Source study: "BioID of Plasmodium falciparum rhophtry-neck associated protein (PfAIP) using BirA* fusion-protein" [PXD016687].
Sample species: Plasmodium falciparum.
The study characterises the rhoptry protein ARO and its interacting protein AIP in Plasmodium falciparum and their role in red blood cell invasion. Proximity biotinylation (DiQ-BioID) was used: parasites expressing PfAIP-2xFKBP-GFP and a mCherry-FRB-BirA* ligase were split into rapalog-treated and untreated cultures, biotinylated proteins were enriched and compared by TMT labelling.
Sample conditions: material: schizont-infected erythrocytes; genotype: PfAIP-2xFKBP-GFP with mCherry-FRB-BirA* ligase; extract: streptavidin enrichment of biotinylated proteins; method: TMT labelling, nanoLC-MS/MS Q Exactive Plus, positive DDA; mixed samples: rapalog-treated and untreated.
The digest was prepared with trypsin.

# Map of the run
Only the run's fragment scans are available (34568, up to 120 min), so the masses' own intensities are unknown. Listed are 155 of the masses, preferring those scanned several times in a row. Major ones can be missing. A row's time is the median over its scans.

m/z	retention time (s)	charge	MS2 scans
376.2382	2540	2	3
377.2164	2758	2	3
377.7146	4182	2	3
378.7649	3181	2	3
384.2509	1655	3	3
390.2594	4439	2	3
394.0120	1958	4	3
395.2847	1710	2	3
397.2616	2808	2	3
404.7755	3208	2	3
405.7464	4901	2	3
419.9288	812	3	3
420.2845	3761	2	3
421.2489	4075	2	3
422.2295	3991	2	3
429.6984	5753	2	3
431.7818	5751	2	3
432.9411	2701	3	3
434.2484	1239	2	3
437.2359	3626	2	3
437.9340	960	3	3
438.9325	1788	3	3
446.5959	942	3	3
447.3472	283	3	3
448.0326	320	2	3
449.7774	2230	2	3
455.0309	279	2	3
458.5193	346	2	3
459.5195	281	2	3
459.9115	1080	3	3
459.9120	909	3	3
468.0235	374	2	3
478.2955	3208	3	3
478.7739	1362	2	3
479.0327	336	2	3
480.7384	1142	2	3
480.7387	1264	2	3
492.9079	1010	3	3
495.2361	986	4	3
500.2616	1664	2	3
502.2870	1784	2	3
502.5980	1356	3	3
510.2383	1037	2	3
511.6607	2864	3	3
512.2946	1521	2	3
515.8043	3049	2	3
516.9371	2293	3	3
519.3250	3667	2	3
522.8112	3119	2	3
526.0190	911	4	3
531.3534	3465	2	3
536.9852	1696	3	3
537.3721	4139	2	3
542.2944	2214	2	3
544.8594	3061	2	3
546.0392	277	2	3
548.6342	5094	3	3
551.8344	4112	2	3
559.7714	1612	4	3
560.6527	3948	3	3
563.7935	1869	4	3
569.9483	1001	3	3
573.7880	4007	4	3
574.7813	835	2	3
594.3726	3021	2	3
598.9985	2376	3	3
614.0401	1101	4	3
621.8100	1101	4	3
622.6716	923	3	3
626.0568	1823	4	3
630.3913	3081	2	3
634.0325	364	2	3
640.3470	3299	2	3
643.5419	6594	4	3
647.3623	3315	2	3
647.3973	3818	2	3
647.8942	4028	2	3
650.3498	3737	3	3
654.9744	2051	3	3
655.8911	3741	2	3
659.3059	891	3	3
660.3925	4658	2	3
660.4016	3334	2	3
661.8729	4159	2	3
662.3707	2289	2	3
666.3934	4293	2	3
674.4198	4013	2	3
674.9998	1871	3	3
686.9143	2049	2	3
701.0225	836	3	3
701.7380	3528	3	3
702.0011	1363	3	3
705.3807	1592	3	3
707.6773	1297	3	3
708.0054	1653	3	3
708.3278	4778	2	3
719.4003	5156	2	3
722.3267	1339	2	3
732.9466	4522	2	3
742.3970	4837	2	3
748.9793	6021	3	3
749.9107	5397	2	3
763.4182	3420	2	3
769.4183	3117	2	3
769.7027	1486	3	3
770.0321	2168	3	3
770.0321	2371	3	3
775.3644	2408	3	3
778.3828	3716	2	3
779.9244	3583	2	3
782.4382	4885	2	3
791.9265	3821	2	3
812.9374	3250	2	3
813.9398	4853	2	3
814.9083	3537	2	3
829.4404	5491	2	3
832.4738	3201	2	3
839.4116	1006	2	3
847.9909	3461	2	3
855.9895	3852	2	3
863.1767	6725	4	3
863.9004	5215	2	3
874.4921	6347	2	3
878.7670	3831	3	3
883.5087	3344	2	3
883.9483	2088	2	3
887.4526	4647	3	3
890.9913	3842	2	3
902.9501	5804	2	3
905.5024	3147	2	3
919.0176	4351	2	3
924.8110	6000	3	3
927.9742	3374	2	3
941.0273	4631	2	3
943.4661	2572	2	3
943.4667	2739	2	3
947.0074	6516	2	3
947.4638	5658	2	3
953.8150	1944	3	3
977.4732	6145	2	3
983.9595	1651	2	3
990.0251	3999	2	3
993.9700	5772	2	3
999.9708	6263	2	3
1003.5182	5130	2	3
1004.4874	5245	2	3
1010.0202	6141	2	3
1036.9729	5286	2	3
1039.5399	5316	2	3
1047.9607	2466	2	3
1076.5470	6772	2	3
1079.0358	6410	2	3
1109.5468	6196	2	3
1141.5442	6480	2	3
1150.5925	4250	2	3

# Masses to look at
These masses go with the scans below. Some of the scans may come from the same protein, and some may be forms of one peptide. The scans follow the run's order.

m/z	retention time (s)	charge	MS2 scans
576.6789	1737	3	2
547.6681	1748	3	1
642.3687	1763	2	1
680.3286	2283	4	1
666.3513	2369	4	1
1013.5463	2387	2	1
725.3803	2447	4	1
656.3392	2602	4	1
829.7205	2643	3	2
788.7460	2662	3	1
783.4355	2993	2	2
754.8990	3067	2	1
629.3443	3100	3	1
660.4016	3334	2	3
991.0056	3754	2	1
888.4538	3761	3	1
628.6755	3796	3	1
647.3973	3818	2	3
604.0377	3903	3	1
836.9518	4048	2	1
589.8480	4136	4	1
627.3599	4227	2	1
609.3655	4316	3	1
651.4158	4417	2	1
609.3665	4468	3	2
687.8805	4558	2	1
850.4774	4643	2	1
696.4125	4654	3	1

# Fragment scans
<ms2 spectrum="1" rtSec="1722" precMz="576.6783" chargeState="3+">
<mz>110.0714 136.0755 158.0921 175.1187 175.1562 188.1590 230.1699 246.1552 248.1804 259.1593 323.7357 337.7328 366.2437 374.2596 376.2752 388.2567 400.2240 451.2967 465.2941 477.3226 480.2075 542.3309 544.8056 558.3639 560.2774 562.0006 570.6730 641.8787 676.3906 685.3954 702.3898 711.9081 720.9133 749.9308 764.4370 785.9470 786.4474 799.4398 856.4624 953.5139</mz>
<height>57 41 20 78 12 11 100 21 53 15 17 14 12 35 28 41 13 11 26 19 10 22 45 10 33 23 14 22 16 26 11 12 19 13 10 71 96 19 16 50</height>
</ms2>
Explained peaks: 175.1187: y1 | 702.3898: y7 | 799.4398: y8 | 400.2240: y8^2 | 856.4624: y9 | 953.5139: y10 | 337.7328: b2^2 | 388.2567: b3^2 | 465.2941: b5^2 | 542.3309: b7^2 | 641.8787: b9^2 | 685.3954: b10^2 | 720.9133: b11^2 | 158.0921: y1-17 | 676.3906: b10-18^2 | 711.9081: b11-18^2 | 570.6730: p-18^3 | 230.1699: intact tag
Peptide matches:
#1 (tmt)-SK(tmt)TPGPGAQSALR - 0.99
From: 40S ribosomal protein S11 (PF3D7_0516200, A0A5K1K925)

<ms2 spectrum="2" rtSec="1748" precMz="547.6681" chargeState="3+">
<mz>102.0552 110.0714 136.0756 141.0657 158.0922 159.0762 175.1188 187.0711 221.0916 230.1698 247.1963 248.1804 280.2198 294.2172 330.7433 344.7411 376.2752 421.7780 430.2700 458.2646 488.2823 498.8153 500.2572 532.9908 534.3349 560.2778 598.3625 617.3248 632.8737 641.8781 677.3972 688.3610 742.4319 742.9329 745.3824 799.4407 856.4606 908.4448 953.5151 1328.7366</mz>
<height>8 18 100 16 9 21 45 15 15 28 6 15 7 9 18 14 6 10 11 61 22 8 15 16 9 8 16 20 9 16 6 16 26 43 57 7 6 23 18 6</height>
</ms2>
Relative to scan 1, the neutral mass is about 87.03 Da lighter. The peaks in common include that scan's y1, y8, y9 and y10. Moved by the same mass, divided by the ion's charge: that scan's b2^2 to 294.2172 (b1^2 here), b3^2 to 344.7411 (b2^2 here), b5^2 to 421.7780 (b4^2 here), b7^2 to 498.8153 (b6^2 here), b9^2 to 598.3625 (b8^2 here).
Explained peaks: 175.1188: y1 | 799.4407: y8 | 856.4606: y9 | 953.5151: y10 | 294.2172: b1^2 | 344.7411: b2^2 | 421.7780: b4^2 | 498.8153: b6^2 | 534.3349: b7^2 | 598.3625: b8^2 | 641.8781: b9^2 | 677.3972: b10^2 | 158.0922: y1-17 | 632.8737: b9-18^2 | 230.1698: intact tag
Peptide matches:
#1 (tmt)-K(tmt)TPGPGAQSALR - 0.99
From: 40S ribosomal protein S11 (PF3D7_0516200, A0A5K1K925)

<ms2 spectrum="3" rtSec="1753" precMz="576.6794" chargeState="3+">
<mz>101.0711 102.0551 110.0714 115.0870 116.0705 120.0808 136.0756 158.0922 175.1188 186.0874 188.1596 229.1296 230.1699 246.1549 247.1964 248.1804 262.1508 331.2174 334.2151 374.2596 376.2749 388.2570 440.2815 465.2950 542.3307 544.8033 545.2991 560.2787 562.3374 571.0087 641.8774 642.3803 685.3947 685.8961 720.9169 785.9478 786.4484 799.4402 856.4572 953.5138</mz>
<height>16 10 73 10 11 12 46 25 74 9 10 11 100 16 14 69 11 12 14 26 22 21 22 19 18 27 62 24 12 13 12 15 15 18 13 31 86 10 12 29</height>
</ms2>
Same precursor as scan 1. Shared peaks include that scan's b7^2, b9^2, b10^2, b11^2, y1, y8, y9 and y10.
Explained peaks: 175.1188: y1 | 799.4402: y8 | 856.4572: y9 | 953.5138: y10 | 388.2570: b3^2 | 465.2950: b5^2 | 542.3307: b7^2 | 641.8774: b9^2 | 685.3947: b10^2 | 720.9169: b11^2 | 158.0922: y1-17 | 101.0711: Q immonium | 230.1699: intact tag | 642.3803: b9^2 iso1 | 685.8961: b10^2 iso1
Peptide matches:
#1 (tmt)-SK(tmt)TPGPGAQSALR - 0.99
From: 40S ribosomal protein S11 (PF3D7_0516200, A0A5K1K925)

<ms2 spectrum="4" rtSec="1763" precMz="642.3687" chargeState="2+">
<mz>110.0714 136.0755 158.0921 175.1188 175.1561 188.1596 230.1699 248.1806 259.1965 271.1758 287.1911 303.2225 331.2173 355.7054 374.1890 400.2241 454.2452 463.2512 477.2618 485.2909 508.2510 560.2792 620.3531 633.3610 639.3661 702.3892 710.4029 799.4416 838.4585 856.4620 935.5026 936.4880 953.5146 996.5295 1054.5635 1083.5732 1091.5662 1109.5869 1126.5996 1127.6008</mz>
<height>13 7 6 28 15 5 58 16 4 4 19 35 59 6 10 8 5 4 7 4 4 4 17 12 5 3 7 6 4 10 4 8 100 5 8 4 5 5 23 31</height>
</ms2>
Compared with scan 2, this peptide measures about 357.26 Da lighter. Recurring here: scan 2's y1, y8, y9 and y10.
Explained peaks: 175.1188: y1 | 702.3892: y7 | 799.4416: y8 | 400.2241: y8^2 | 856.4620: y9 | 953.5146: y10 | 477.2618: y10^2 | 331.2173: b1 | 485.2909: b3 | 639.3661: b5 | 710.4029: b6 | 838.4585: b7 | 996.5295: b9 | 158.0921: y1-17 | 271.1758: y2-17 | 935.5026: y10-18 | 936.4880: y10-17 | 303.2225: a1 | 633.3610: p-18^2 | 508.2510: int(PGPGAQ) | 230.1699: intact tag
Peptide matches:
#1 (tmt)-TPGPGAQSALR - 0.99
From: 40S ribosomal protein S11 (PF3D7_0516200, A0A5K1K925)

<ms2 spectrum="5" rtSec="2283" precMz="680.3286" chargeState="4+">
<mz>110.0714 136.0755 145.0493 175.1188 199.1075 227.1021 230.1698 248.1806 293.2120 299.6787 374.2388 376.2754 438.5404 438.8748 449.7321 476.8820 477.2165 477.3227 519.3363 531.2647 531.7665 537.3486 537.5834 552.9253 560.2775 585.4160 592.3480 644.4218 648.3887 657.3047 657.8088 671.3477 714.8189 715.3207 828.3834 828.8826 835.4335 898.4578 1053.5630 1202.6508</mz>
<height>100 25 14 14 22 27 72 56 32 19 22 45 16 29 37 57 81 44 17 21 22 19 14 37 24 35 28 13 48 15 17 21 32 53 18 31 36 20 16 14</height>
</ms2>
Explained peaks: 376.2754: y1 | 477.3227: y2 | 592.3480: y3 | 835.4335: y5 | 299.6787: b3^2 | 898.4578: b6 | 449.7321: b6^2 | 531.2647: b7^2 | 657.3047: b9^2 | 438.5404: b9^3 | 714.8189: b10^2 | 476.8820: b10^3 | 828.3834: b12^2 | 199.1075: int(PE-28) | 227.1021: int(PE) | 110.0714: H immonium | 136.0755: Y immonium | 230.1698: intact tag | 438.8748: b9^3 iso1 | 477.2165: b10^3 iso1 | 531.7665: b7^2 iso1 | 657.8088: b9^2 iso1 | 715.3207: b10^2 iso1 | 828.8826: b12^2 iso1
Peptide matches:
#1 (tmt)-RPDNADYHDDLNPENEDTK(tmt) at M+2 - 0.65
#2 (tmt)-RPDNADYHDDLNPEN(deam)EDTK(tmt) at M+1 - 0.30
#3 (tmt)-RPDNADYHDDLN(deam)PENEDTK(tmt) at M+1 - 0.05
From: Dipeptidyl peptidase 1 (PF3D7_0404700, Q8I1Y2)

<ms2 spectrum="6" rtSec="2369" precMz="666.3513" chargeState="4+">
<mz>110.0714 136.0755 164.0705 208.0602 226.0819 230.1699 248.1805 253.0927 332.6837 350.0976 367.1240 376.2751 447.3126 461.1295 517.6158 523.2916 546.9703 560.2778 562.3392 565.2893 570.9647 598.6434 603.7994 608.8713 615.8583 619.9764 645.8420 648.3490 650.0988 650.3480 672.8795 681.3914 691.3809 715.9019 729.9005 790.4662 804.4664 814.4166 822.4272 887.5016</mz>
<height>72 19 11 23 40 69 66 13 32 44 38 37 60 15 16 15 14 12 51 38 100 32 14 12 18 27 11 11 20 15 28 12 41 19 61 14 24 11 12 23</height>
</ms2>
Explained peaks: 376.2751: y1 | 447.3126: y2 | 562.3392: y3 | 691.3809: y4 | 804.4664: y5 | 615.8583: b7^2 | 672.8795: b8^2 | 729.9005: b9^2 | 570.9647: b11^3 | 619.9764: b12^3 | 887.5016: y6-64 | 650.0988: p-64^4 | 253.0927: int(HD) | 110.0714: H immonium | 230.1699: intact tag | 650.3480: p-64^4 iso1
Peptide matches:
#1 (tmt)-GTLNEK(tmt)ENNHDM(ox)LEDAK(tmt) at M+1 - 0.98
From: Uncharacterized protein (PF3D7_1013600, Q8IJQ9)

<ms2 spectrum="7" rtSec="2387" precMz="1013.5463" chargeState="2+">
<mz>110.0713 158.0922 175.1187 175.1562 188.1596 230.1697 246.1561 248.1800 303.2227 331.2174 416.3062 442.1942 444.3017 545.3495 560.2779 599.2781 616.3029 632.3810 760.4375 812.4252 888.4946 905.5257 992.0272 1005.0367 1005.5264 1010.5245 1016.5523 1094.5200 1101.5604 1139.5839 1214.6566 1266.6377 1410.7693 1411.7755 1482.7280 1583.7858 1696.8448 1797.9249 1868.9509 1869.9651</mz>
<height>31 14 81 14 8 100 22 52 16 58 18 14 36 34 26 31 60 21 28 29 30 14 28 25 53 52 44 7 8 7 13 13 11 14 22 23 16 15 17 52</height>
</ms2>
Explained peaks: 175.1187: y1 | 616.3029: y5 | 812.4252: y7 | 1010.5245: y9 | 1266.6377: y11 | 331.2174: b1 | 444.3017: b2 | 545.3495: b3 | 632.3810: b4 | 760.4375: b5 | 888.4946: b6 | 1016.5523: b7 | 1214.6566: b9 | 1410.7693: b11 | 158.0922: y1-17 | 599.2781: y5-17 | 303.2227: a1 | 416.3062: a2 | 442.1942: int(PNTE) | 230.1697: intact tag | 1411.7755: b11 iso1
Peptide matches:
#1 (tmt)-TLTSQQQPTPVPNTER - 0.99
From: Kelch domain-containing protein, putative (PF3D7_1125800, Q8IIA6)

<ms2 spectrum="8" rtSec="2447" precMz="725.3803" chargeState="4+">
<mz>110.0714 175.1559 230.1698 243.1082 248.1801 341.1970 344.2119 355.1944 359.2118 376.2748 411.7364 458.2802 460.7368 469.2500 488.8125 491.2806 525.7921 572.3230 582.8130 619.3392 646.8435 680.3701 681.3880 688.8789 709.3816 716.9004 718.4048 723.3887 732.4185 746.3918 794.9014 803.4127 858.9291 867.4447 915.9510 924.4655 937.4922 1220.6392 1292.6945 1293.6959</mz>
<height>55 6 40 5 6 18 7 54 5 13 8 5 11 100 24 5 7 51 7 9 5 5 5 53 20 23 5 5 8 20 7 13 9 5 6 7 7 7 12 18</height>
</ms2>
Explained peaks: 376.2748: y1 | 488.8125: y4^2 | 688.8789: y8^2 | 746.3918: y9^2 | 803.4127: y10^2 | 867.4447: y11^2 | 924.4655: y12^2 | 359.2118: b1 | 458.2802: b2 | 572.3230: b3 | 709.3816: b4 | 355.1944: b4^2 | 411.7364: b5^2 | 937.4922: b6 | 469.2500: b6^2 | 525.7921: b7^2 | 582.8130: b8^2 | 646.8435: b9^2 | 680.3701: y8-17^2 | 794.9014: y10-17^2 | 858.9291: y11-17^2 | 915.9510: y12-17^2 | 460.7368: b6-17^2 | 681.3880: a4 | 243.1082: int(NQ) | 110.0714: H immonium | 230.1698: intact tag
Peptide matches:
#1 (tmt)-EVNHLDINQNN(deam)GNNDNK(tmt)EK(tmt) at M+1 - 0.90
From: KHDC4/BBP-like KH-domain type I domain-containing protein (PF3D7_0510100, Q8I403)

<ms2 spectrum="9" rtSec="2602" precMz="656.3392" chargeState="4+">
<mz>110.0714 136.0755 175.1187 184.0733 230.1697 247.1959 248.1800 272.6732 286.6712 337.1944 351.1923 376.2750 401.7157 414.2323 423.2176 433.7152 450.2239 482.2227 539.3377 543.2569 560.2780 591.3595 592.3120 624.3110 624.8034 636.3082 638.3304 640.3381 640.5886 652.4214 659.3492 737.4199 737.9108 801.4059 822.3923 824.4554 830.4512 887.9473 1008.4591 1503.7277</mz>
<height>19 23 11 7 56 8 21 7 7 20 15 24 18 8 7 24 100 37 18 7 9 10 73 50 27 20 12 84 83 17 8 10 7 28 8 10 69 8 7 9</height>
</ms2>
Explained peaks: 376.2750: y1 | 539.3377: y2 | 652.4214: y3 | 737.4199: y8^2 | 830.4512: y10^2 | 592.3120: y11^3 | 286.6712: b3^2 | 351.1923: b4^2 | 482.2227: b6^2 | 640.3381: p-64^4 | 136.0755: Y immonium | 230.1697: intact tag | 640.5886: p-64^4 iso1
Peptide matches:
#1 (tmt)-RGEEM(ox)N(deam)GEYEK(tmt)GDIYK(tmt) - 0.99
From: Uncharacterized protein (PF3D7_0825000, C0H4X7)

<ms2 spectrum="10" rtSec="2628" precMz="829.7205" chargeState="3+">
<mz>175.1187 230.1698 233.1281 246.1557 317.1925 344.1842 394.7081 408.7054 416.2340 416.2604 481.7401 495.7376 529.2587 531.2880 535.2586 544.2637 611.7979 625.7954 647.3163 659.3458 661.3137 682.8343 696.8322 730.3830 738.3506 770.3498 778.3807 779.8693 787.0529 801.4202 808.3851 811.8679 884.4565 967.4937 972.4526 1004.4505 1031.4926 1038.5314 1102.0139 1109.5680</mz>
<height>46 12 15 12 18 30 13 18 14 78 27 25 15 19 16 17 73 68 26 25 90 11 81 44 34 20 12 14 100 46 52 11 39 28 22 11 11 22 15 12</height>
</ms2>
Explained peaks: 175.1187: y1 | 246.1557: y2 | 317.1925: y3 | 416.2604: y4 | 531.2880: y5 | 659.3458: y6 | 730.3830: y7 | 801.4202: y8 | 416.2340: b2 | 344.1842: b4^2 | 408.7054: b5^2 | 495.7376: b7^2 | 544.2637: b8^2 | 625.7954: b9^2 | 661.3137: b10^2 | 696.8322: b11^2 | 770.3498: b12^2 | 884.4565: y9-64 | 1031.4926: y10-64 | 972.4526: b7-18 | 535.2586: b8-18^2 | 808.3851: p-64^3 | 230.1698: intact tag
Peptide matches:
#1 (tmt)-ADRDESSPYAAM(ox)M(ox)AAQDVAAR - 0.99
From: 40S ribosomal protein S11 (PF3D7_0516200, A0A5K1K925)

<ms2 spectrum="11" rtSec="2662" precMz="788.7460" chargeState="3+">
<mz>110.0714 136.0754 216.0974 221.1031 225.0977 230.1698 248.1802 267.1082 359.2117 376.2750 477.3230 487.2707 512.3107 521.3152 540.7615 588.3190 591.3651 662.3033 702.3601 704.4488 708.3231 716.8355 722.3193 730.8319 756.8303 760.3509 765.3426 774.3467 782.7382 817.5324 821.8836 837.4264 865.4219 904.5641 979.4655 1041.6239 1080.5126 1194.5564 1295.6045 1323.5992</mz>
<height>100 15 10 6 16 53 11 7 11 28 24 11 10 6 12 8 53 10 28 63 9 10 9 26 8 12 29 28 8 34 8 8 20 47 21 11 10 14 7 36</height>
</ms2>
Explained peaks: 376.2750: y1 | 477.3230: y2 | 591.3651: y3 | 704.4488: y4 | 817.5324: y5 | 904.5641: y6 | 1041.6239: y7 | 521.3152: y7^2 | 359.2117: b1 | 487.2707: b2 | 588.3190: b3 | 702.3601: b4 | 865.4219: b5 | 979.4655: b6 | 1080.5126: b7 | 1194.5564: b8 | 1323.5992: b9 | 730.8319: b10^2 | 774.3467: b11^2 | 512.3107: y7-18^2 | 722.3193: b10-17^2 | 765.3426: b11-18^2 | 821.8836: b12-18^2 | 837.4264: a5 | 1295.6045: a9 | 782.7382: p-18^3 | 216.0974: int(TN) | 225.0977: int(HS) | 267.1082: int(EH) | 110.0714: H immonium | 136.0754: Y immonium | 230.1698: intact tag
Peptide matches:
#1 (tmt)-EQTNYNTNEHSIINTK(tmt) - 0.99
From: Uncharacterized protein (PF3D7_0922800, C0H552)

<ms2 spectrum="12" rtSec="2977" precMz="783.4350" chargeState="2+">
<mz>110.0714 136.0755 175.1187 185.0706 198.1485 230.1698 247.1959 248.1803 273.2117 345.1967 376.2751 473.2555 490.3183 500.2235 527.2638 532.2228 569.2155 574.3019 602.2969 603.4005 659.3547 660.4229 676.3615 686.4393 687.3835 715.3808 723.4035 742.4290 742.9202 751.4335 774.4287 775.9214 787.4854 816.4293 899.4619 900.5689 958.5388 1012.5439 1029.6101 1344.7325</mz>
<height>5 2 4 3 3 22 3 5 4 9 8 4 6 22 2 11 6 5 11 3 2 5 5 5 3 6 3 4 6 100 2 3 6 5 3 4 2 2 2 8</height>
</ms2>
Explained peaks: 376.2751: y1 | 490.3183: y2 | 603.4005: y3 | 345.1967: b1 | 473.2555: b2 | 602.2969: b3 | 715.3808: b4 | 816.4293: b5 | 686.4393: y4-64 | 787.4854: y5-64 | 900.5689: y6-64 | 1029.6101: y7-64 | 899.4619: b6-64 | 1012.5439: b7-64 | 574.3019: a3 | 687.3835: a4 | 751.4335: p-64^2 | 774.4287: p-18^2 | 230.1698: intact tag
Peptide matches:
#1 (tmt)-DQEITM(ox)INK(tmt) - 0.99
From: Merozoite surface protein P92 (PF92, Q8ID66)

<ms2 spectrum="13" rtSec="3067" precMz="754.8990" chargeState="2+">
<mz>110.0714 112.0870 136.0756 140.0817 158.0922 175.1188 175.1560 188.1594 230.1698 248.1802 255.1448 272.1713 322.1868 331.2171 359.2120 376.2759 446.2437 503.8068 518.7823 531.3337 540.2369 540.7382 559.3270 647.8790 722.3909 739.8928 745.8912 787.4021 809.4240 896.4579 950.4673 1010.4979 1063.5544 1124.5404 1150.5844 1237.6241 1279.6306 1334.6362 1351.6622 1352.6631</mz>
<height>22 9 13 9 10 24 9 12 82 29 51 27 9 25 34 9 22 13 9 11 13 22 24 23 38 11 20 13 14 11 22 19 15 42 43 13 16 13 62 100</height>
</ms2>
Explained peaks: 175.1188: y1 | 272.1713: y2 | 787.4021: y7 | 950.4673: y8 | 1063.5544: y9 | 1150.5844: y10 | 359.2120: b1 | 446.2437: b2 | 559.3270: b3 | 722.3909: b4 | 809.4240: b5 | 896.4579: b6 | 1010.4979: b7 | 1124.5404: b8 | 1237.6241: b9 | 158.0922: y1-17 | 255.1448: y2-17 | 331.2171: a1 | 531.3337: a3 | 745.8912: p-18^2 | 112.0870: R-17 immonium | 136.0756: Y immonium | 230.1698: intact tag
Peptide matches:
#1 (tmt)-ESLYSSNNLPR - 0.99
From: RAVE complex protein Rav1 C-terminal domain-containing protein (PF3D7_0804500, A0A143ZZV5)

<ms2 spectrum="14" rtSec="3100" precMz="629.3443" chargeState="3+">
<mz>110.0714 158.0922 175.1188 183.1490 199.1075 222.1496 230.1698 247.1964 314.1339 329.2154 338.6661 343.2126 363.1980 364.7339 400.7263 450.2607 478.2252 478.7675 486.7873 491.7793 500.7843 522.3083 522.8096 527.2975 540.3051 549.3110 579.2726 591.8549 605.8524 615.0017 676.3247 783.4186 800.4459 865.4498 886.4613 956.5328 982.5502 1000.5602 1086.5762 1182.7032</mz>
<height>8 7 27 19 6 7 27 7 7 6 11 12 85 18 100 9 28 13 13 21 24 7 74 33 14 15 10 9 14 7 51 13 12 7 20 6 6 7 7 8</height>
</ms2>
Explained peaks: 175.1188: y1 | 363.1980: y3 | 478.2252: y4 | 579.2726: y5 | 676.3247: y6 | 338.6661: y6^2 | 886.4613: y8 | 1086.5762: y10 | 222.1496: b2^2 | 343.2126: b4^2 | 800.4459: b5 | 400.7263: b5^2 | 450.2607: b6^2 | 1000.5602: b7 | 500.7843: b7^2 | 549.3110: b8^2 | 605.8524: b9^2 | 158.0922: y1-17 | 783.4186: b5-17 | 982.5502: b7-18 | 491.7793: b7-18^2 | 540.3051: b8-18^2 | 199.1075: int(TP) | 314.1339: int(PTD) | 230.1698: intact tag
Peptide matches:
#1 (tmt)-GRIEDVTPIPTDSTR - 0.99
From: 40S ribosomal protein S11 (PF3D7_0516200, A0A5K1K925)

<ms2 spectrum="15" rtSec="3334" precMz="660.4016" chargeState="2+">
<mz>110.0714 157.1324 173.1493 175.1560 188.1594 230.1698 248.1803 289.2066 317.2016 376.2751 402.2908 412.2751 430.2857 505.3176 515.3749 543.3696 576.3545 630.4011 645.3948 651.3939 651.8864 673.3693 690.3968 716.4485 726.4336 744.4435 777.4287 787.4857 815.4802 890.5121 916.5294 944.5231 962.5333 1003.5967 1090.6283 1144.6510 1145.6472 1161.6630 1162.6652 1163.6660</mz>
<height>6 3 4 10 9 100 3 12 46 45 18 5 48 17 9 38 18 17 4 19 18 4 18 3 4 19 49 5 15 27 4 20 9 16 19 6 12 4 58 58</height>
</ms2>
Explained peaks: 376.2751: y1 | 505.3176: y2 | 576.3545: y3 | 690.3968: y4 | 777.4287: y5 | 890.5121: y6 | 1003.5967: y7 | 317.2016: b1 | 430.2857: b2 | 543.3696: b3 | 630.4011: b4 | 744.4435: b5 | 815.4802: b6 | 944.5231: b7 | 673.3693: y4-17 | 412.2751: b2-18 | 726.4336: b5-18 | 289.2066: a1 | 402.2908: a2 | 515.3749: a3 | 716.4485: a5 | 787.4857: a6 | 916.5294: a7 | 651.3939: p-18^2 | 651.8864: p-17^2 | 230.1698: intact tag
Peptide matches:
#1 (tmt)-SLLSNAEK(tmt) - 0.99
From: Large ribosomal subunit protein uL22 (PF3D7_1351400, Q8IDI5)

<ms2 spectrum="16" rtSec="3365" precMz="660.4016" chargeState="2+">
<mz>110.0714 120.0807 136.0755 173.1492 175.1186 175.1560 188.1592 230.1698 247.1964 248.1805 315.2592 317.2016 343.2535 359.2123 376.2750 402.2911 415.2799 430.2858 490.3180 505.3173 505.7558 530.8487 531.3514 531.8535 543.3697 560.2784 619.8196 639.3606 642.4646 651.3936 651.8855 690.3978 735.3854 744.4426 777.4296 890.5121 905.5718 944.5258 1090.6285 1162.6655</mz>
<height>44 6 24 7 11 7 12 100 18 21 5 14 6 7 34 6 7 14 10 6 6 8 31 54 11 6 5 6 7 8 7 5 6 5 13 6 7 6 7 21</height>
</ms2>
The same precursor as scan 15. Recurring here: that scan's b3, b5, b7, y1, y2, y4, y5 and y6.
Explained peaks: 376.2750: y1 | 505.3173: y2 | 690.3978: y4 | 777.4296: y5 | 890.5121: y6 | 317.2016: b1 | 430.2858: b2 | 543.3697: b3 | 744.4426: b5 | 944.5258: b7 | 402.2911: a2 | 651.3936: p-18^2 | 651.8855: p-17^2 | 230.1698: intact tag
Peptide matches:
#1 (tmt)-SLLSNAEK(tmt) - 0.99
From: Large ribosomal subunit protein uL22 (PF3D7_1351400, Q8IDI5)

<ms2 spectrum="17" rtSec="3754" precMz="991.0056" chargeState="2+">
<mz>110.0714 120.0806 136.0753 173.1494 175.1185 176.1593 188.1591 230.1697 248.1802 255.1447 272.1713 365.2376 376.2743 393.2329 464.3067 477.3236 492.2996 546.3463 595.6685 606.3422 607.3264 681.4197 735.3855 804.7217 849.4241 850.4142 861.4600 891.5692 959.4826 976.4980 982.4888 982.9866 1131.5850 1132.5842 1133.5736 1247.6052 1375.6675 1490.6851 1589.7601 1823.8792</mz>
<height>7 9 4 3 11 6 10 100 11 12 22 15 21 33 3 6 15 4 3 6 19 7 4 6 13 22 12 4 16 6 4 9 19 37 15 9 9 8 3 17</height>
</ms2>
Explained peaks: 175.1185: y1 | 272.1713: y2 | 861.4600: y7 | 976.4980: y8 | 1132.5842: y10 | 1247.6052: y11 | 1375.6675: y12 | 393.2329: b1 | 492.2996: b2 | 606.3422: b3 | 849.4241: b5 | 255.1447: y2-17 | 365.2376: a1 | 464.3067: a2 | 982.4888: p-17^2 | 120.0806: F immonium | 136.0753: Y immonium | 230.1697: intact tag | 982.9866: p-17^2 iso1
Peptide matches:
#1 (tmt)-YVNQN(deam)GVN(deam)SFQQVPR - 0.80
#2 (tmt)-YVNQ(deam)N(deam)GVNSFQQVPR - 0.10
From: CUGBP Elav-like family member 1 (PF3D7_1359400, Q8IDB7)

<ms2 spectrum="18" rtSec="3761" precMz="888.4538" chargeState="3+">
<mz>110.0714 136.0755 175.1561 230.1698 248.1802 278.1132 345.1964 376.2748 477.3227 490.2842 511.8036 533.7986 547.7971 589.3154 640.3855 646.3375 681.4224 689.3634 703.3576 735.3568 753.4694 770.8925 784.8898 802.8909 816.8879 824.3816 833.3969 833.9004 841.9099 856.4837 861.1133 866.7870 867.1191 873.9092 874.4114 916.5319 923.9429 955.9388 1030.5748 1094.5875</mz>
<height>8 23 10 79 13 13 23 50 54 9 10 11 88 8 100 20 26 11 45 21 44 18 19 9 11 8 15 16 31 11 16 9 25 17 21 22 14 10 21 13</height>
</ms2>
Explained peaks: 376.2748: y1 | 477.3227: y2 | 640.3855: y3 | 753.4694: y4 | 916.5319: y5 | 1030.5748: y6 | 784.8898: y10^2 | 345.1964: b1 | 490.2842: b4^2 | 1094.5875: b5 | 547.7971: b5^2 | 735.3568: b8^2 | 816.8879: b9^2 | 873.9092: b10^2 | 833.3969: y11-18^2 | 866.7870: p-64^3 | 278.1132: int(YN) | 136.0755: Y immonium | 230.1698: intact tag | 833.9004: y11-18^2 iso1 | 867.1191: p-64^3 iso1 | 874.4114: b10^2 iso1
Peptide matches:
#1 (tmt)-DK(tmt)YNDM(ox)NNYNYIYTK(tmt) at M+1 - 0.99
From: KHDC4/BBP-like KH-domain type I domain-containing protein (PF3D7_0510100, Q8I403)

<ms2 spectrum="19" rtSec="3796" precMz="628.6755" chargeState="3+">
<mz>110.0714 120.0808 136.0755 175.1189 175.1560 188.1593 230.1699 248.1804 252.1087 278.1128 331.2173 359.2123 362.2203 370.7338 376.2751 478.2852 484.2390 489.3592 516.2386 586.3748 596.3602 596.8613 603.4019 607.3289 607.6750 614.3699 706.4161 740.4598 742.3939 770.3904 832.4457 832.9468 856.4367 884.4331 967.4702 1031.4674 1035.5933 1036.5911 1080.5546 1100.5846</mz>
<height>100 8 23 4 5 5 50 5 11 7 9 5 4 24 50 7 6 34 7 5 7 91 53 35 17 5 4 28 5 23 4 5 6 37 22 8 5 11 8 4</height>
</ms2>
Explained peaks: 376.2751: y1 | 489.3592: y2 | 603.4019: y3 | 740.4598: y4 | 370.7338: y4^2 | 331.2173: b1 | 478.2852: b2 | 607.3289: b3 | 770.3904: b4 | 884.4331: b5 | 1031.4674: b6 | 586.3748: y3-17 | 362.2203: y4-17^2 | 967.4702: b6-64 | 1080.5546: b7-64 | 742.3939: a4 | 856.4367: a5 | 252.1087: int(HN) | 278.1128: int(YN) | 110.0714: H immonium | 120.0808: F immonium | 136.0755: Y immonium | 230.1699: intact tag
Peptide matches:
#1 (tmt)-TFEYNM(ox)IHNIK(tmt) - 0.99
From: Uncharacterized protein (PF3D7_0922800, C0H552)

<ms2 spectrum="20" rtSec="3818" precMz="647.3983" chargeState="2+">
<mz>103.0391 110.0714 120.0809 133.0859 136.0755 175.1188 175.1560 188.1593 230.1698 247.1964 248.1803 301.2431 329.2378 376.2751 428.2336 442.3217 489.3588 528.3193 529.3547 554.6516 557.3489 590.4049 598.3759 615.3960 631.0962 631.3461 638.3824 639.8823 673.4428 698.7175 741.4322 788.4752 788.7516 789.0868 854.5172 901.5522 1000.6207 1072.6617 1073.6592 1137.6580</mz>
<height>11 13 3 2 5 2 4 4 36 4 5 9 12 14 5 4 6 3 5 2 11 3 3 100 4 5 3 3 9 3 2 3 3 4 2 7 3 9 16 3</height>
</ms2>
Explained peaks: 376.2751: y1 | 489.3588: y2 | 590.4049: y3 | 329.2378: b1 | 442.3217: b2 | 557.3489: b3 | 673.4428: y4-64 | 788.4752: y5-64 | 901.5522: y6-64 | 741.4322: b5-64 | 854.5172: b6-64 | 301.2431: a1 | 529.3547: a3 | 615.3960: p-64^2 | 230.1698: intact tag
Peptide matches:
#1 (tmt)-VLDM(ox)TIK(tmt) - 0.99
From: Uncharacterized protein (PF3D7_0825000, C0H4X7)

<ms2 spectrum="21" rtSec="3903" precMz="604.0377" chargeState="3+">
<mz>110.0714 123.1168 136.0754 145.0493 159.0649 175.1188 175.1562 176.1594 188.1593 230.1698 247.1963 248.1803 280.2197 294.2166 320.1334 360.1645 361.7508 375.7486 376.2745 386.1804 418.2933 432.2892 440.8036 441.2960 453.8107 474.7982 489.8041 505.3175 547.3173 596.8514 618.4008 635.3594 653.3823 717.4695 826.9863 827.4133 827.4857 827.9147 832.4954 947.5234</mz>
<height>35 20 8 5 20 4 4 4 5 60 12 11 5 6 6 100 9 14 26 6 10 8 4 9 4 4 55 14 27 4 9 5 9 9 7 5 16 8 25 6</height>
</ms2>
Explained peaks: 376.2745: y1 | 505.3175: y2 | 618.4008: y3 | 717.4695: y4 | 832.4954: y5 | 947.5234: y6 | 294.2166: b1^2 | 375.7486: b2^2 | 432.2892: b3^2 | 489.8041: b4^2 | 547.3173: b5^2 | 596.8514: b6^2 | 136.0754: Y immonium | 230.1698: intact tag
Peptide matches:
#1 (tmt)-K(tmt)YLN(deam)DVIEK(tmt) - 0.99
From: Large ribosomal subunit protein uL22 (PF3D7_1351400, Q8IDI5)

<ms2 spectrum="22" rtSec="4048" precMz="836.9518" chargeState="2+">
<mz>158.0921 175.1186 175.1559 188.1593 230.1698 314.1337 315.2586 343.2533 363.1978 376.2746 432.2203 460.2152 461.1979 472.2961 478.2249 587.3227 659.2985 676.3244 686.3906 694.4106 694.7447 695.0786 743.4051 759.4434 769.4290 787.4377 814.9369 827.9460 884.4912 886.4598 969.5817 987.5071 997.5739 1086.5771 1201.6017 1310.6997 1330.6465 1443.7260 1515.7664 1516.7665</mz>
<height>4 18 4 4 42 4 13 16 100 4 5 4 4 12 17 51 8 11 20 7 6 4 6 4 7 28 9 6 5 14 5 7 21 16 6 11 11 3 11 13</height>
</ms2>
Against scan 14, the neutral mass is about 213.12 Da lighter. Shared peaks include scan 14's y1, y3, y4, y6, y8 and y10. Moved by the same mass: that scan's b5 to 587.3227 (b3 here), b7 to 787.4377 (b5 here).
Explained peaks: 175.1186: y1 | 363.1978: y3 | 478.2249: y4 | 676.3244: y6 | 886.4598: y8 | 987.5071: y9 | 1086.5771: y10 | 1201.6017: y11 | 1330.6465: y12 | 343.2533: b1 | 472.2961: b2 | 587.3227: b3 | 686.3906: b4 | 787.4377: b5 | 884.4912: b6 | 997.5739: b7 | 1310.6997: b10 | 158.0921: y1-17 | 460.2152: y4-18 | 461.1979: y4-17 | 659.2985: y6-17 | 769.4290: b5-18 | 315.2586: a1 | 759.4434: a5 | 969.5817: a7 | 827.9460: p-18^2 | 314.1337: int(PTD) | 230.1698: intact tag
Peptide matches:
#1 (tmt)-IEDVTPIPTDSTR - 0.99
From: 40S ribosomal protein S11 (PF3D7_0516200, A0A5K1K925)

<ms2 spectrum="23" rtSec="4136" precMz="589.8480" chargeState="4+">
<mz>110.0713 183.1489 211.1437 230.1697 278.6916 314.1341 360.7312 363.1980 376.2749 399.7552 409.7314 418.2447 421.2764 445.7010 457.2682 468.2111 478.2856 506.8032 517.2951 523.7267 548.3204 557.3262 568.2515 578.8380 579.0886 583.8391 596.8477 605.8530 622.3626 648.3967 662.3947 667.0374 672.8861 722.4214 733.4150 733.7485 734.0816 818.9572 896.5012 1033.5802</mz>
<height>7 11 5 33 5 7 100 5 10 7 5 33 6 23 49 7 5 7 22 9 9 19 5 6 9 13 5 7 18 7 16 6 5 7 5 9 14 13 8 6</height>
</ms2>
Explained peaks: 376.2749: y1 | 360.7312: y4^2 | 418.2447: y5^2 | 1033.5802: y7 | 517.2951: y7^2 | 622.3626: y9^2 | 672.8861: y10^2 | 722.4214: y11^2 | 278.6916: b3^2 | 399.7552: b5^2 | 457.2682: b6^2 | 506.8032: b7^2 | 557.3262: b8^2 | 605.8530: b9^2 | 662.3947: b10^2 | 818.9572: b13^2 | 409.7314: y5-17^2 | 896.5012: b6-17 | 548.3204: b8-18^2 | 596.8477: b9-18^2 | 183.1489: int(PI-28) | 211.1437: int(PI) | 314.1341: int(PTD) | 230.1697: intact tag
Peptide matches:
#1 (tmt)-IGRIEDVTPIPTDSTRK(tmt) - 0.99
From: 40S ribosomal protein S11 (PF3D7_0516200, A0A5K1K925)

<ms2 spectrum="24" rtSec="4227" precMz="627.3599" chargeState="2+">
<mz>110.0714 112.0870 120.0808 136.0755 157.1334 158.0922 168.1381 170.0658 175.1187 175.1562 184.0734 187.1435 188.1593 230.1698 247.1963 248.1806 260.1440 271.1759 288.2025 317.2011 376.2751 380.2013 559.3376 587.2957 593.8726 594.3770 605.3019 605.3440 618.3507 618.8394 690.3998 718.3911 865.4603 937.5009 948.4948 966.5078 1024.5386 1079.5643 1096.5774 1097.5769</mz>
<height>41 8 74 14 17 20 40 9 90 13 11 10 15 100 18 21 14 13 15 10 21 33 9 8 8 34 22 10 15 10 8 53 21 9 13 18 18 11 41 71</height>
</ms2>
Explained peaks: 175.1187: y1 | 288.2025: y2 | 937.5009: y8 | 317.2011: b1 | 605.3019: b4 | 718.3911: b5 | 865.4603: b6 | 966.5078: b7 | 158.0922: y1-17 | 271.1759: y2-17 | 587.2957: b4-18 | 948.4948: b7-18 | 690.3998: a5 | 618.3507: p-18^2 | 618.8394: p-17^2 | 112.0870: R-17 immonium | 120.0808: F immonium | 230.1698: intact tag
Peptide matches:
#1 (tmt)-SNSSLFTLR - 0.99
From: Uncharacterized protein (PF3D7_0922800, C0H552)

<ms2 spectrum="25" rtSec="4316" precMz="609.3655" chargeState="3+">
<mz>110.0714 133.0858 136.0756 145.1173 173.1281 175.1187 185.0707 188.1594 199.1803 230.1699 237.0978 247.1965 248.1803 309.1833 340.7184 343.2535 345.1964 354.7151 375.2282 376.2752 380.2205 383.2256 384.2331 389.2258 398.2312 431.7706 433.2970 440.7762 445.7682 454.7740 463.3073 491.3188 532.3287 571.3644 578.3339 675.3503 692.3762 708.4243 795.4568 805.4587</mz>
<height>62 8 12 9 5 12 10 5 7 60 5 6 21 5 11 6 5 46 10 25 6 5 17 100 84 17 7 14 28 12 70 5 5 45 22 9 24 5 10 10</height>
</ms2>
Explained peaks: 376.2752: y1 | 463.3073: y2 | 578.3339: y3 | 692.3762: y4 | 805.4587: y5 | 343.2535: b1 | 571.3644: b3 | 708.4243: b4 | 354.7151: b4^2 | 795.4568: b5 | 398.2312: b5^2 | 454.7740: b6^2 | 675.3503: y4-17 | 389.2258: b5-18^2 | 445.7682: b6-18^2 | 110.0714: H immonium | 230.1699: intact tag
Peptide matches:
#1 (tmt)-IIDHSIIINN(deam)SK(tmt) - 0.99
From: RAVE complex protein Rav1 C-terminal domain-containing protein (PF3D7_0804500, A0A143ZZV5)

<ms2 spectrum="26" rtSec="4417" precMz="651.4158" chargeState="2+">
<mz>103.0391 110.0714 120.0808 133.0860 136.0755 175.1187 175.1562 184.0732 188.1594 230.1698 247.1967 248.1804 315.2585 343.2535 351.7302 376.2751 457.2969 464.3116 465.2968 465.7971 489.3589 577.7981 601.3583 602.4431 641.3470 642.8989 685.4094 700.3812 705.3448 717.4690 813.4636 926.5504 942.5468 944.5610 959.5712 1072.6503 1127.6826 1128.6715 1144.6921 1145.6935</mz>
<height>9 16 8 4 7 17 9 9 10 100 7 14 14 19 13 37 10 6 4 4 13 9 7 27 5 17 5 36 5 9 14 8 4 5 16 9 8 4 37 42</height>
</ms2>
Explained peaks: 376.2751: y1 | 489.3589: y2 | 602.4431: y3 | 717.4690: y4 | 959.5712: y6 | 343.2535: b1 | 457.2969: b2 | 700.3812: b4 | 813.4636: b5 | 926.5504: b6 | 942.5468: y6-17 | 315.2585: a1 | 642.8989: p-17^2 | 230.1698: intact tag
Peptide matches:
#1 (tmt)-LNQDLLK(tmt) - 0.30
#2 (tmt)-INQDIIK(tmt) - 0.30
#3 (tmt)-INQDILK(tmt) - 0.30
From: Erythrocyte membrane protein 1 (var, A0A191VZ83)

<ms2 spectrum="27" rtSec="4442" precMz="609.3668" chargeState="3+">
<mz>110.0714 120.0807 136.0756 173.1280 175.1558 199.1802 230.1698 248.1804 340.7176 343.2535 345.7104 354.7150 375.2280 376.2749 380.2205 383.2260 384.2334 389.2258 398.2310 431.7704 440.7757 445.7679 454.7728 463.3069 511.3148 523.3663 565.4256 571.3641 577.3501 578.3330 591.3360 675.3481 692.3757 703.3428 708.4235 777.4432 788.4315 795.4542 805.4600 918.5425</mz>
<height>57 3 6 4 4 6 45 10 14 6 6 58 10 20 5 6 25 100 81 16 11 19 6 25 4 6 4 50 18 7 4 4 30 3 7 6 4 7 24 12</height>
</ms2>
Same precursor as scan 25, but 2 min later. Recurring here: scan 25's b5, b5^2, b6^2, y1, y2, y3, y4 and y5.
Explained peaks: 376.2749: y1 | 463.3069: y2 | 578.3330: y3 | 692.3757: y4 | 805.4600: y5 | 918.5425: y6 | 343.2535: b1 | 571.3641: b3 | 708.4235: b4 | 354.7150: b4^2 | 795.4542: b5 | 398.2310: b5^2 | 454.7728: b6^2 | 511.3148: b7^2 | 675.3481: y4-17 | 788.4315: y5-17 | 345.7104: b4-18^2 | 777.4432: b5-18 | 389.2258: b5-18^2 | 445.7679: b6-18^2 | 110.0714: H immonium | 230.1698: intact tag
Peptide matches:
#1 (tmt)-IIDHSIIINN(deam)SK(tmt) - 0.60
#2 (tmt)-IIDHSIIIN(deam)NSK(tmt) - 0.40
From: RAVE complex protein Rav1 C-terminal domain-containing protein (PF3D7_0804500, A0A143ZZV5)

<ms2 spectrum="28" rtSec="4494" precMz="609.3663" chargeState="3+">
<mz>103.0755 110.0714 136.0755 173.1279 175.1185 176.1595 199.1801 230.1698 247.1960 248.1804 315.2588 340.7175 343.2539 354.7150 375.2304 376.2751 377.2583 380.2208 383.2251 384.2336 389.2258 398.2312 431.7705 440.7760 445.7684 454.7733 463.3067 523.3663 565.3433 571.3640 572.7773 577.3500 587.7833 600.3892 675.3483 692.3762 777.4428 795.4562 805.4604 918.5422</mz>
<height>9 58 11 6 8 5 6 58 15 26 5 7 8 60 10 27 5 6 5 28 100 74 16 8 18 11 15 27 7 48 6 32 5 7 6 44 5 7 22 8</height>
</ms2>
The same precursor as scan 25, but 3 min later. A modification may sit on another residue here, which would move the fragments between the two sites. Recurring here: scan 25's b4^2, b5, b5^2, b6^2, y1, y2, y4 and y5.
Explained peaks: 376.2751: y1 | 463.3067: y2 | 577.3500: y3 | 692.3762: y4 | 805.4604: y5 | 918.5422: y6 | 343.2539: b1 | 571.3640: b3 | 354.7150: b4^2 | 795.4562: b5 | 398.2312: b5^2 | 454.7733: b6^2 | 675.3483: y4-17 | 777.4428: b5-18 | 389.2258: b5-18^2 | 445.7684: b6-18^2 | 315.2588: a1 | 110.0714: H immonium | 230.1698: intact tag
Peptide matches:
#1 (tmt)-IIDHSIIIN(deam)NSK(tmt) - 0.98
From: RAVE complex protein Rav1 C-terminal domain-containing protein (PF3D7_0804500, A0A143ZZV5)

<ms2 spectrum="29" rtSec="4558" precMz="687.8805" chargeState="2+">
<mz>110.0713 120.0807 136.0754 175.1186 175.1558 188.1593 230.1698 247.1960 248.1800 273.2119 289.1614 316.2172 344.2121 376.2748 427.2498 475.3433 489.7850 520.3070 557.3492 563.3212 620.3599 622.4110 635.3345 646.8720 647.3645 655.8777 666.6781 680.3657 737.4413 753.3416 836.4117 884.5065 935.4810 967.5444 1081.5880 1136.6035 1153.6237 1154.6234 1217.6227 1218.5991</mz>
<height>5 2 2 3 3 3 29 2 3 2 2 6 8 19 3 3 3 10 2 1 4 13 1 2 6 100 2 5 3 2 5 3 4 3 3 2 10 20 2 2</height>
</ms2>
Explained peaks: 376.2748: y1 | 475.3433: y2 | 622.4110: y3 | 737.4413: y4 | 884.5065: y5 | 344.2121: b1 | 753.3416: b4 | 967.5444: y6-64 | 427.2498: b2-64 | 836.4117: b5-64 | 935.4810: b6-64 | 316.2172: a1 | 655.8777: p-64^2 | 120.0807: F immonium | 230.1698: intact tag
Peptide matches:
#1 (tmt)-NM(ox)FDFVK(tmt) - 0.99
From: Uncharacterized protein (PF3D7_0922800, C0H552)

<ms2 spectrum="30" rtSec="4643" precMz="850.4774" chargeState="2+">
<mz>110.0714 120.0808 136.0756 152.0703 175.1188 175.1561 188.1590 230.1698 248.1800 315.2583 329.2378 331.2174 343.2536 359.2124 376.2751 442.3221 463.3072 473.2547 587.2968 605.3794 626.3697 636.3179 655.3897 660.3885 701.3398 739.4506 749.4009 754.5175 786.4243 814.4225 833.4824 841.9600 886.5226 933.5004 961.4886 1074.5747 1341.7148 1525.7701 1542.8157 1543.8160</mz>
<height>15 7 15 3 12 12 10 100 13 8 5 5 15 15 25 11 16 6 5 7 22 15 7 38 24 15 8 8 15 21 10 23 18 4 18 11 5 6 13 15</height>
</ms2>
Explained peaks: 376.2751: y1 | 463.3072: y2 | 626.3697: y3 | 739.4506: y4 | 886.5226: y5 | 359.2124: b1 | 473.2547: b2 | 587.2968: b3 | 701.3398: b4 | 814.4225: b5 | 961.4886: b6 | 1074.5747: b7 | 331.2174: a1 | 786.4243: a5 | 933.5004: a6 | 841.9600: p-17^2 | 120.0808: F immonium | 136.0756: Y immonium | 230.1698: intact tag
Peptide matches:
#1 (tmt)-ENNNIFIYSK(tmt) - 0.99
From: RAVE complex protein Rav1 C-terminal domain-containing protein (PF3D7_0804500, A0A143ZZV5)

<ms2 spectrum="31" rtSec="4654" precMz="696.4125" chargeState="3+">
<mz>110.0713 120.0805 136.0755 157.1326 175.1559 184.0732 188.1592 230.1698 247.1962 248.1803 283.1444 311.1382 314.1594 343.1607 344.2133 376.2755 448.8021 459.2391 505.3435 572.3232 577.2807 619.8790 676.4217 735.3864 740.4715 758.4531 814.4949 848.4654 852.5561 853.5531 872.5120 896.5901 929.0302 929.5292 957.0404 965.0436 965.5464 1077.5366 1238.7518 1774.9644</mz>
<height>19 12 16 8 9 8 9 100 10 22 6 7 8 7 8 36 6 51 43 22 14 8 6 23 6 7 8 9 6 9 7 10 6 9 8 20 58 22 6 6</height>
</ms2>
Explained peaks: 376.2755: y1 | 896.5901: y3 | 448.8021: y3^2 | 505.3435: y4^2 | 1238.7518: y6 | 619.8790: y6^2 | 676.4217: y7^2 | 814.4949: y9^2 | 344.2133: b1 | 459.2391: b2 | 572.3232: b3 | 735.3864: b4 | 848.4654: b5 | 1077.5366: b7 | 343.1607: int(IND) | 136.0755: Y immonium | 230.1698: intact tag
Peptide matches:
#1 (tmt)-NDIYINDIYK(tmt)K(tmt) at M+1 - 0.99
From: KHDC4/BBP-like KH-domain type I domain-containing protein (PF3D7_0510100, Q8I403)

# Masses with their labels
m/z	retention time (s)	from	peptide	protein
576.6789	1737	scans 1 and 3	(tmt)-SK(tmt)TPGPGAQSALR	40S ribosomal protein S11 (A0A5K1K925)
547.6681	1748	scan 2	(tmt)-K(tmt)TPGPGAQSALR	40S ribosomal protein S11 (A0A5K1K925)
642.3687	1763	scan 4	(tmt)-TPGPGAQSALR	40S ribosomal protein S11 (A0A5K1K925)
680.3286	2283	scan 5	(tmt)-RPDNADYHDDLNPENEDTK(tmt) at M+2 (uncertain)	Dipeptidyl peptidase 1 (Q8I1Y2)
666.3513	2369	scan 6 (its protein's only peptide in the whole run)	(tmt)-GTLNEK(tmt)ENNHDM(ox)LEDAK(tmt) at M+1	Uncharacterized protein (Q8IJQ9) (rests on one peptide)
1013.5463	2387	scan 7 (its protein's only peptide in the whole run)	(tmt)-TLTSQQQPTPVPNTER	Kelch domain-containing protein, putative (Q8IIA6) (rests on one peptide)
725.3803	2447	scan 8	(tmt)-EVNHLDINQNN(deam)GNNDNK(tmt)EK(tmt) at M+1	KHDC4/BBP-like KH-domain type I domain-containing protein (Q8I403)
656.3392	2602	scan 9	(tmt)-RGEEM(ox)N(deam)GEYEK(tmt)GDIYK(tmt)	Uncharacterized protein (C0H4X7)
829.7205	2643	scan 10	(tmt)-ADRDESSPYAAM(ox)M(ox)AAQDVAAR	40S ribosomal protein S11 (A0A5K1K925)
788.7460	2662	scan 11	(tmt)-EQTNYNTNEHSIINTK(tmt)	Uncharacterized protein (C0H552)
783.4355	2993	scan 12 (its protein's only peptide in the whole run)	(tmt)-DQEITM(ox)INK(tmt)	PF92 (rests on one peptide)
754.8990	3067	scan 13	(tmt)-ESLYSSNNLPR	RAVE complex protein Rav1 C-terminal domain-containing protein (A0A143ZZV5)
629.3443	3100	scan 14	(tmt)-GRIEDVTPIPTDSTR	40S ribosomal protein S11 (A0A5K1K925)
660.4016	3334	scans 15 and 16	(tmt)-SLLSNAEK(tmt)	Large ribosomal subunit protein uL22 (Q8IDI5)
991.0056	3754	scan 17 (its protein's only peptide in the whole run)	(tmt)-YVNQN(deam)GVN(deam)SFQQVPR (site uncertain)	CUGBP Elav-like family member 1 (Q8IDB7) (rests on one peptide)
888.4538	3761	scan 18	(tmt)-DK(tmt)YNDM(ox)NNYNYIYTK(tmt) at M+1	KHDC4/BBP-like KH-domain type I domain-containing protein (Q8I403)
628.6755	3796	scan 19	(tmt)-TFEYNM(ox)IHNIK(tmt)	Uncharacterized protein (C0H552)
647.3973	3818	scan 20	(tmt)-VLDM(ox)TIK(tmt)	Uncharacterized protein (C0H4X7)
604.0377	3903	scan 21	(tmt)-K(tmt)YLN(deam)DVIEK(tmt)	Large ribosomal subunit protein uL22 (Q8IDI5)
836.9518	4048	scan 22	(tmt)-IEDVTPIPTDSTR	40S ribosomal protein S11 (A0A5K1K925)
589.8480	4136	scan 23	(tmt)-IGRIEDVTPIPTDSTRK(tmt)	40S ribosomal protein S11 (A0A5K1K925)
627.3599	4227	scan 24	(tmt)-SNSSLFTLR	Uncharacterized protein (C0H552)
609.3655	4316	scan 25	(tmt)-IIDHSIIINN(deam)SK(tmt)	RAVE complex protein Rav1 C-terminal domain-containing protein (A0A143ZZV5)
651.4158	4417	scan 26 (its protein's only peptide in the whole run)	(tmt)-LNQDLLK(tmt) (I or L uncertain)	var (rests on one peptide)
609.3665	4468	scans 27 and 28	(tmt)-IIDHSIIIN(deam)NSK(tmt)	RAVE complex protein Rav1 C-terminal domain-containing protein (A0A143ZZV5)
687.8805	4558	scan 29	(tmt)-NM(ox)FDFVK(tmt)	Uncharacterized protein (C0H552)
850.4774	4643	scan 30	(tmt)-ENNNIFIYSK(tmt)	RAVE complex protein Rav1 C-terminal domain-containing protein (A0A143ZZV5)
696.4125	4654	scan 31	(tmt)-NDIYINDIYK(tmt)K(tmt) at M+1	KHDC4/BBP-like KH-domain type I domain-containing protein (Q8I403)

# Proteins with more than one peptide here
- Scans 1, 2, 3, 4, 10, 14, 22 and 23: 7 peptides of 40S ribosomal protein S11 (PF3D7_0516200, A0A5K1K925). These scans cover residues 64-84, 105-117 and 126-142 of its 151 residues.
- Scans 8, 18 and 31: 3 peptides of KHDC4/BBP-like KH-domain type I domain-containing protein (PF3D7_0510100, Q8I403). These scans cover residues 111-129, 729-743 and 1395-1405 of its 2535 residues.
- Scans 9 and 20: 2 peptides of Uncharacterized protein (PF3D7_0825000, C0H4X7). These scans cover residues 470-476 and 1293-1308 of its 1664 residues.
- Scans 11, 19, 24 and 29: 4 peptides of Uncharacterized protein (PF3D7_0922800, C0H552). These scans cover residues 1500-1508, 2762-2777, 3693-3699 and 4060-4070 of its 4255 residues.
- Scans 13, 25, 27, 28 and 30: 3 peptides of RAVE complex protein Rav1 C-terminal domain-containing protein (PF3D7_0804500, A0A143ZZV5). These scans cover residues 755-766, 1811-1820 and 2061-2071 of its 6034 residues.
- Scans 15, 16 and 21: 2 peptides of Large ribosomal subunit protein uL22 (PF3D7_1351400, Q8IDI5). These scans cover residues 46-54 and 160-167 of its 203 residues.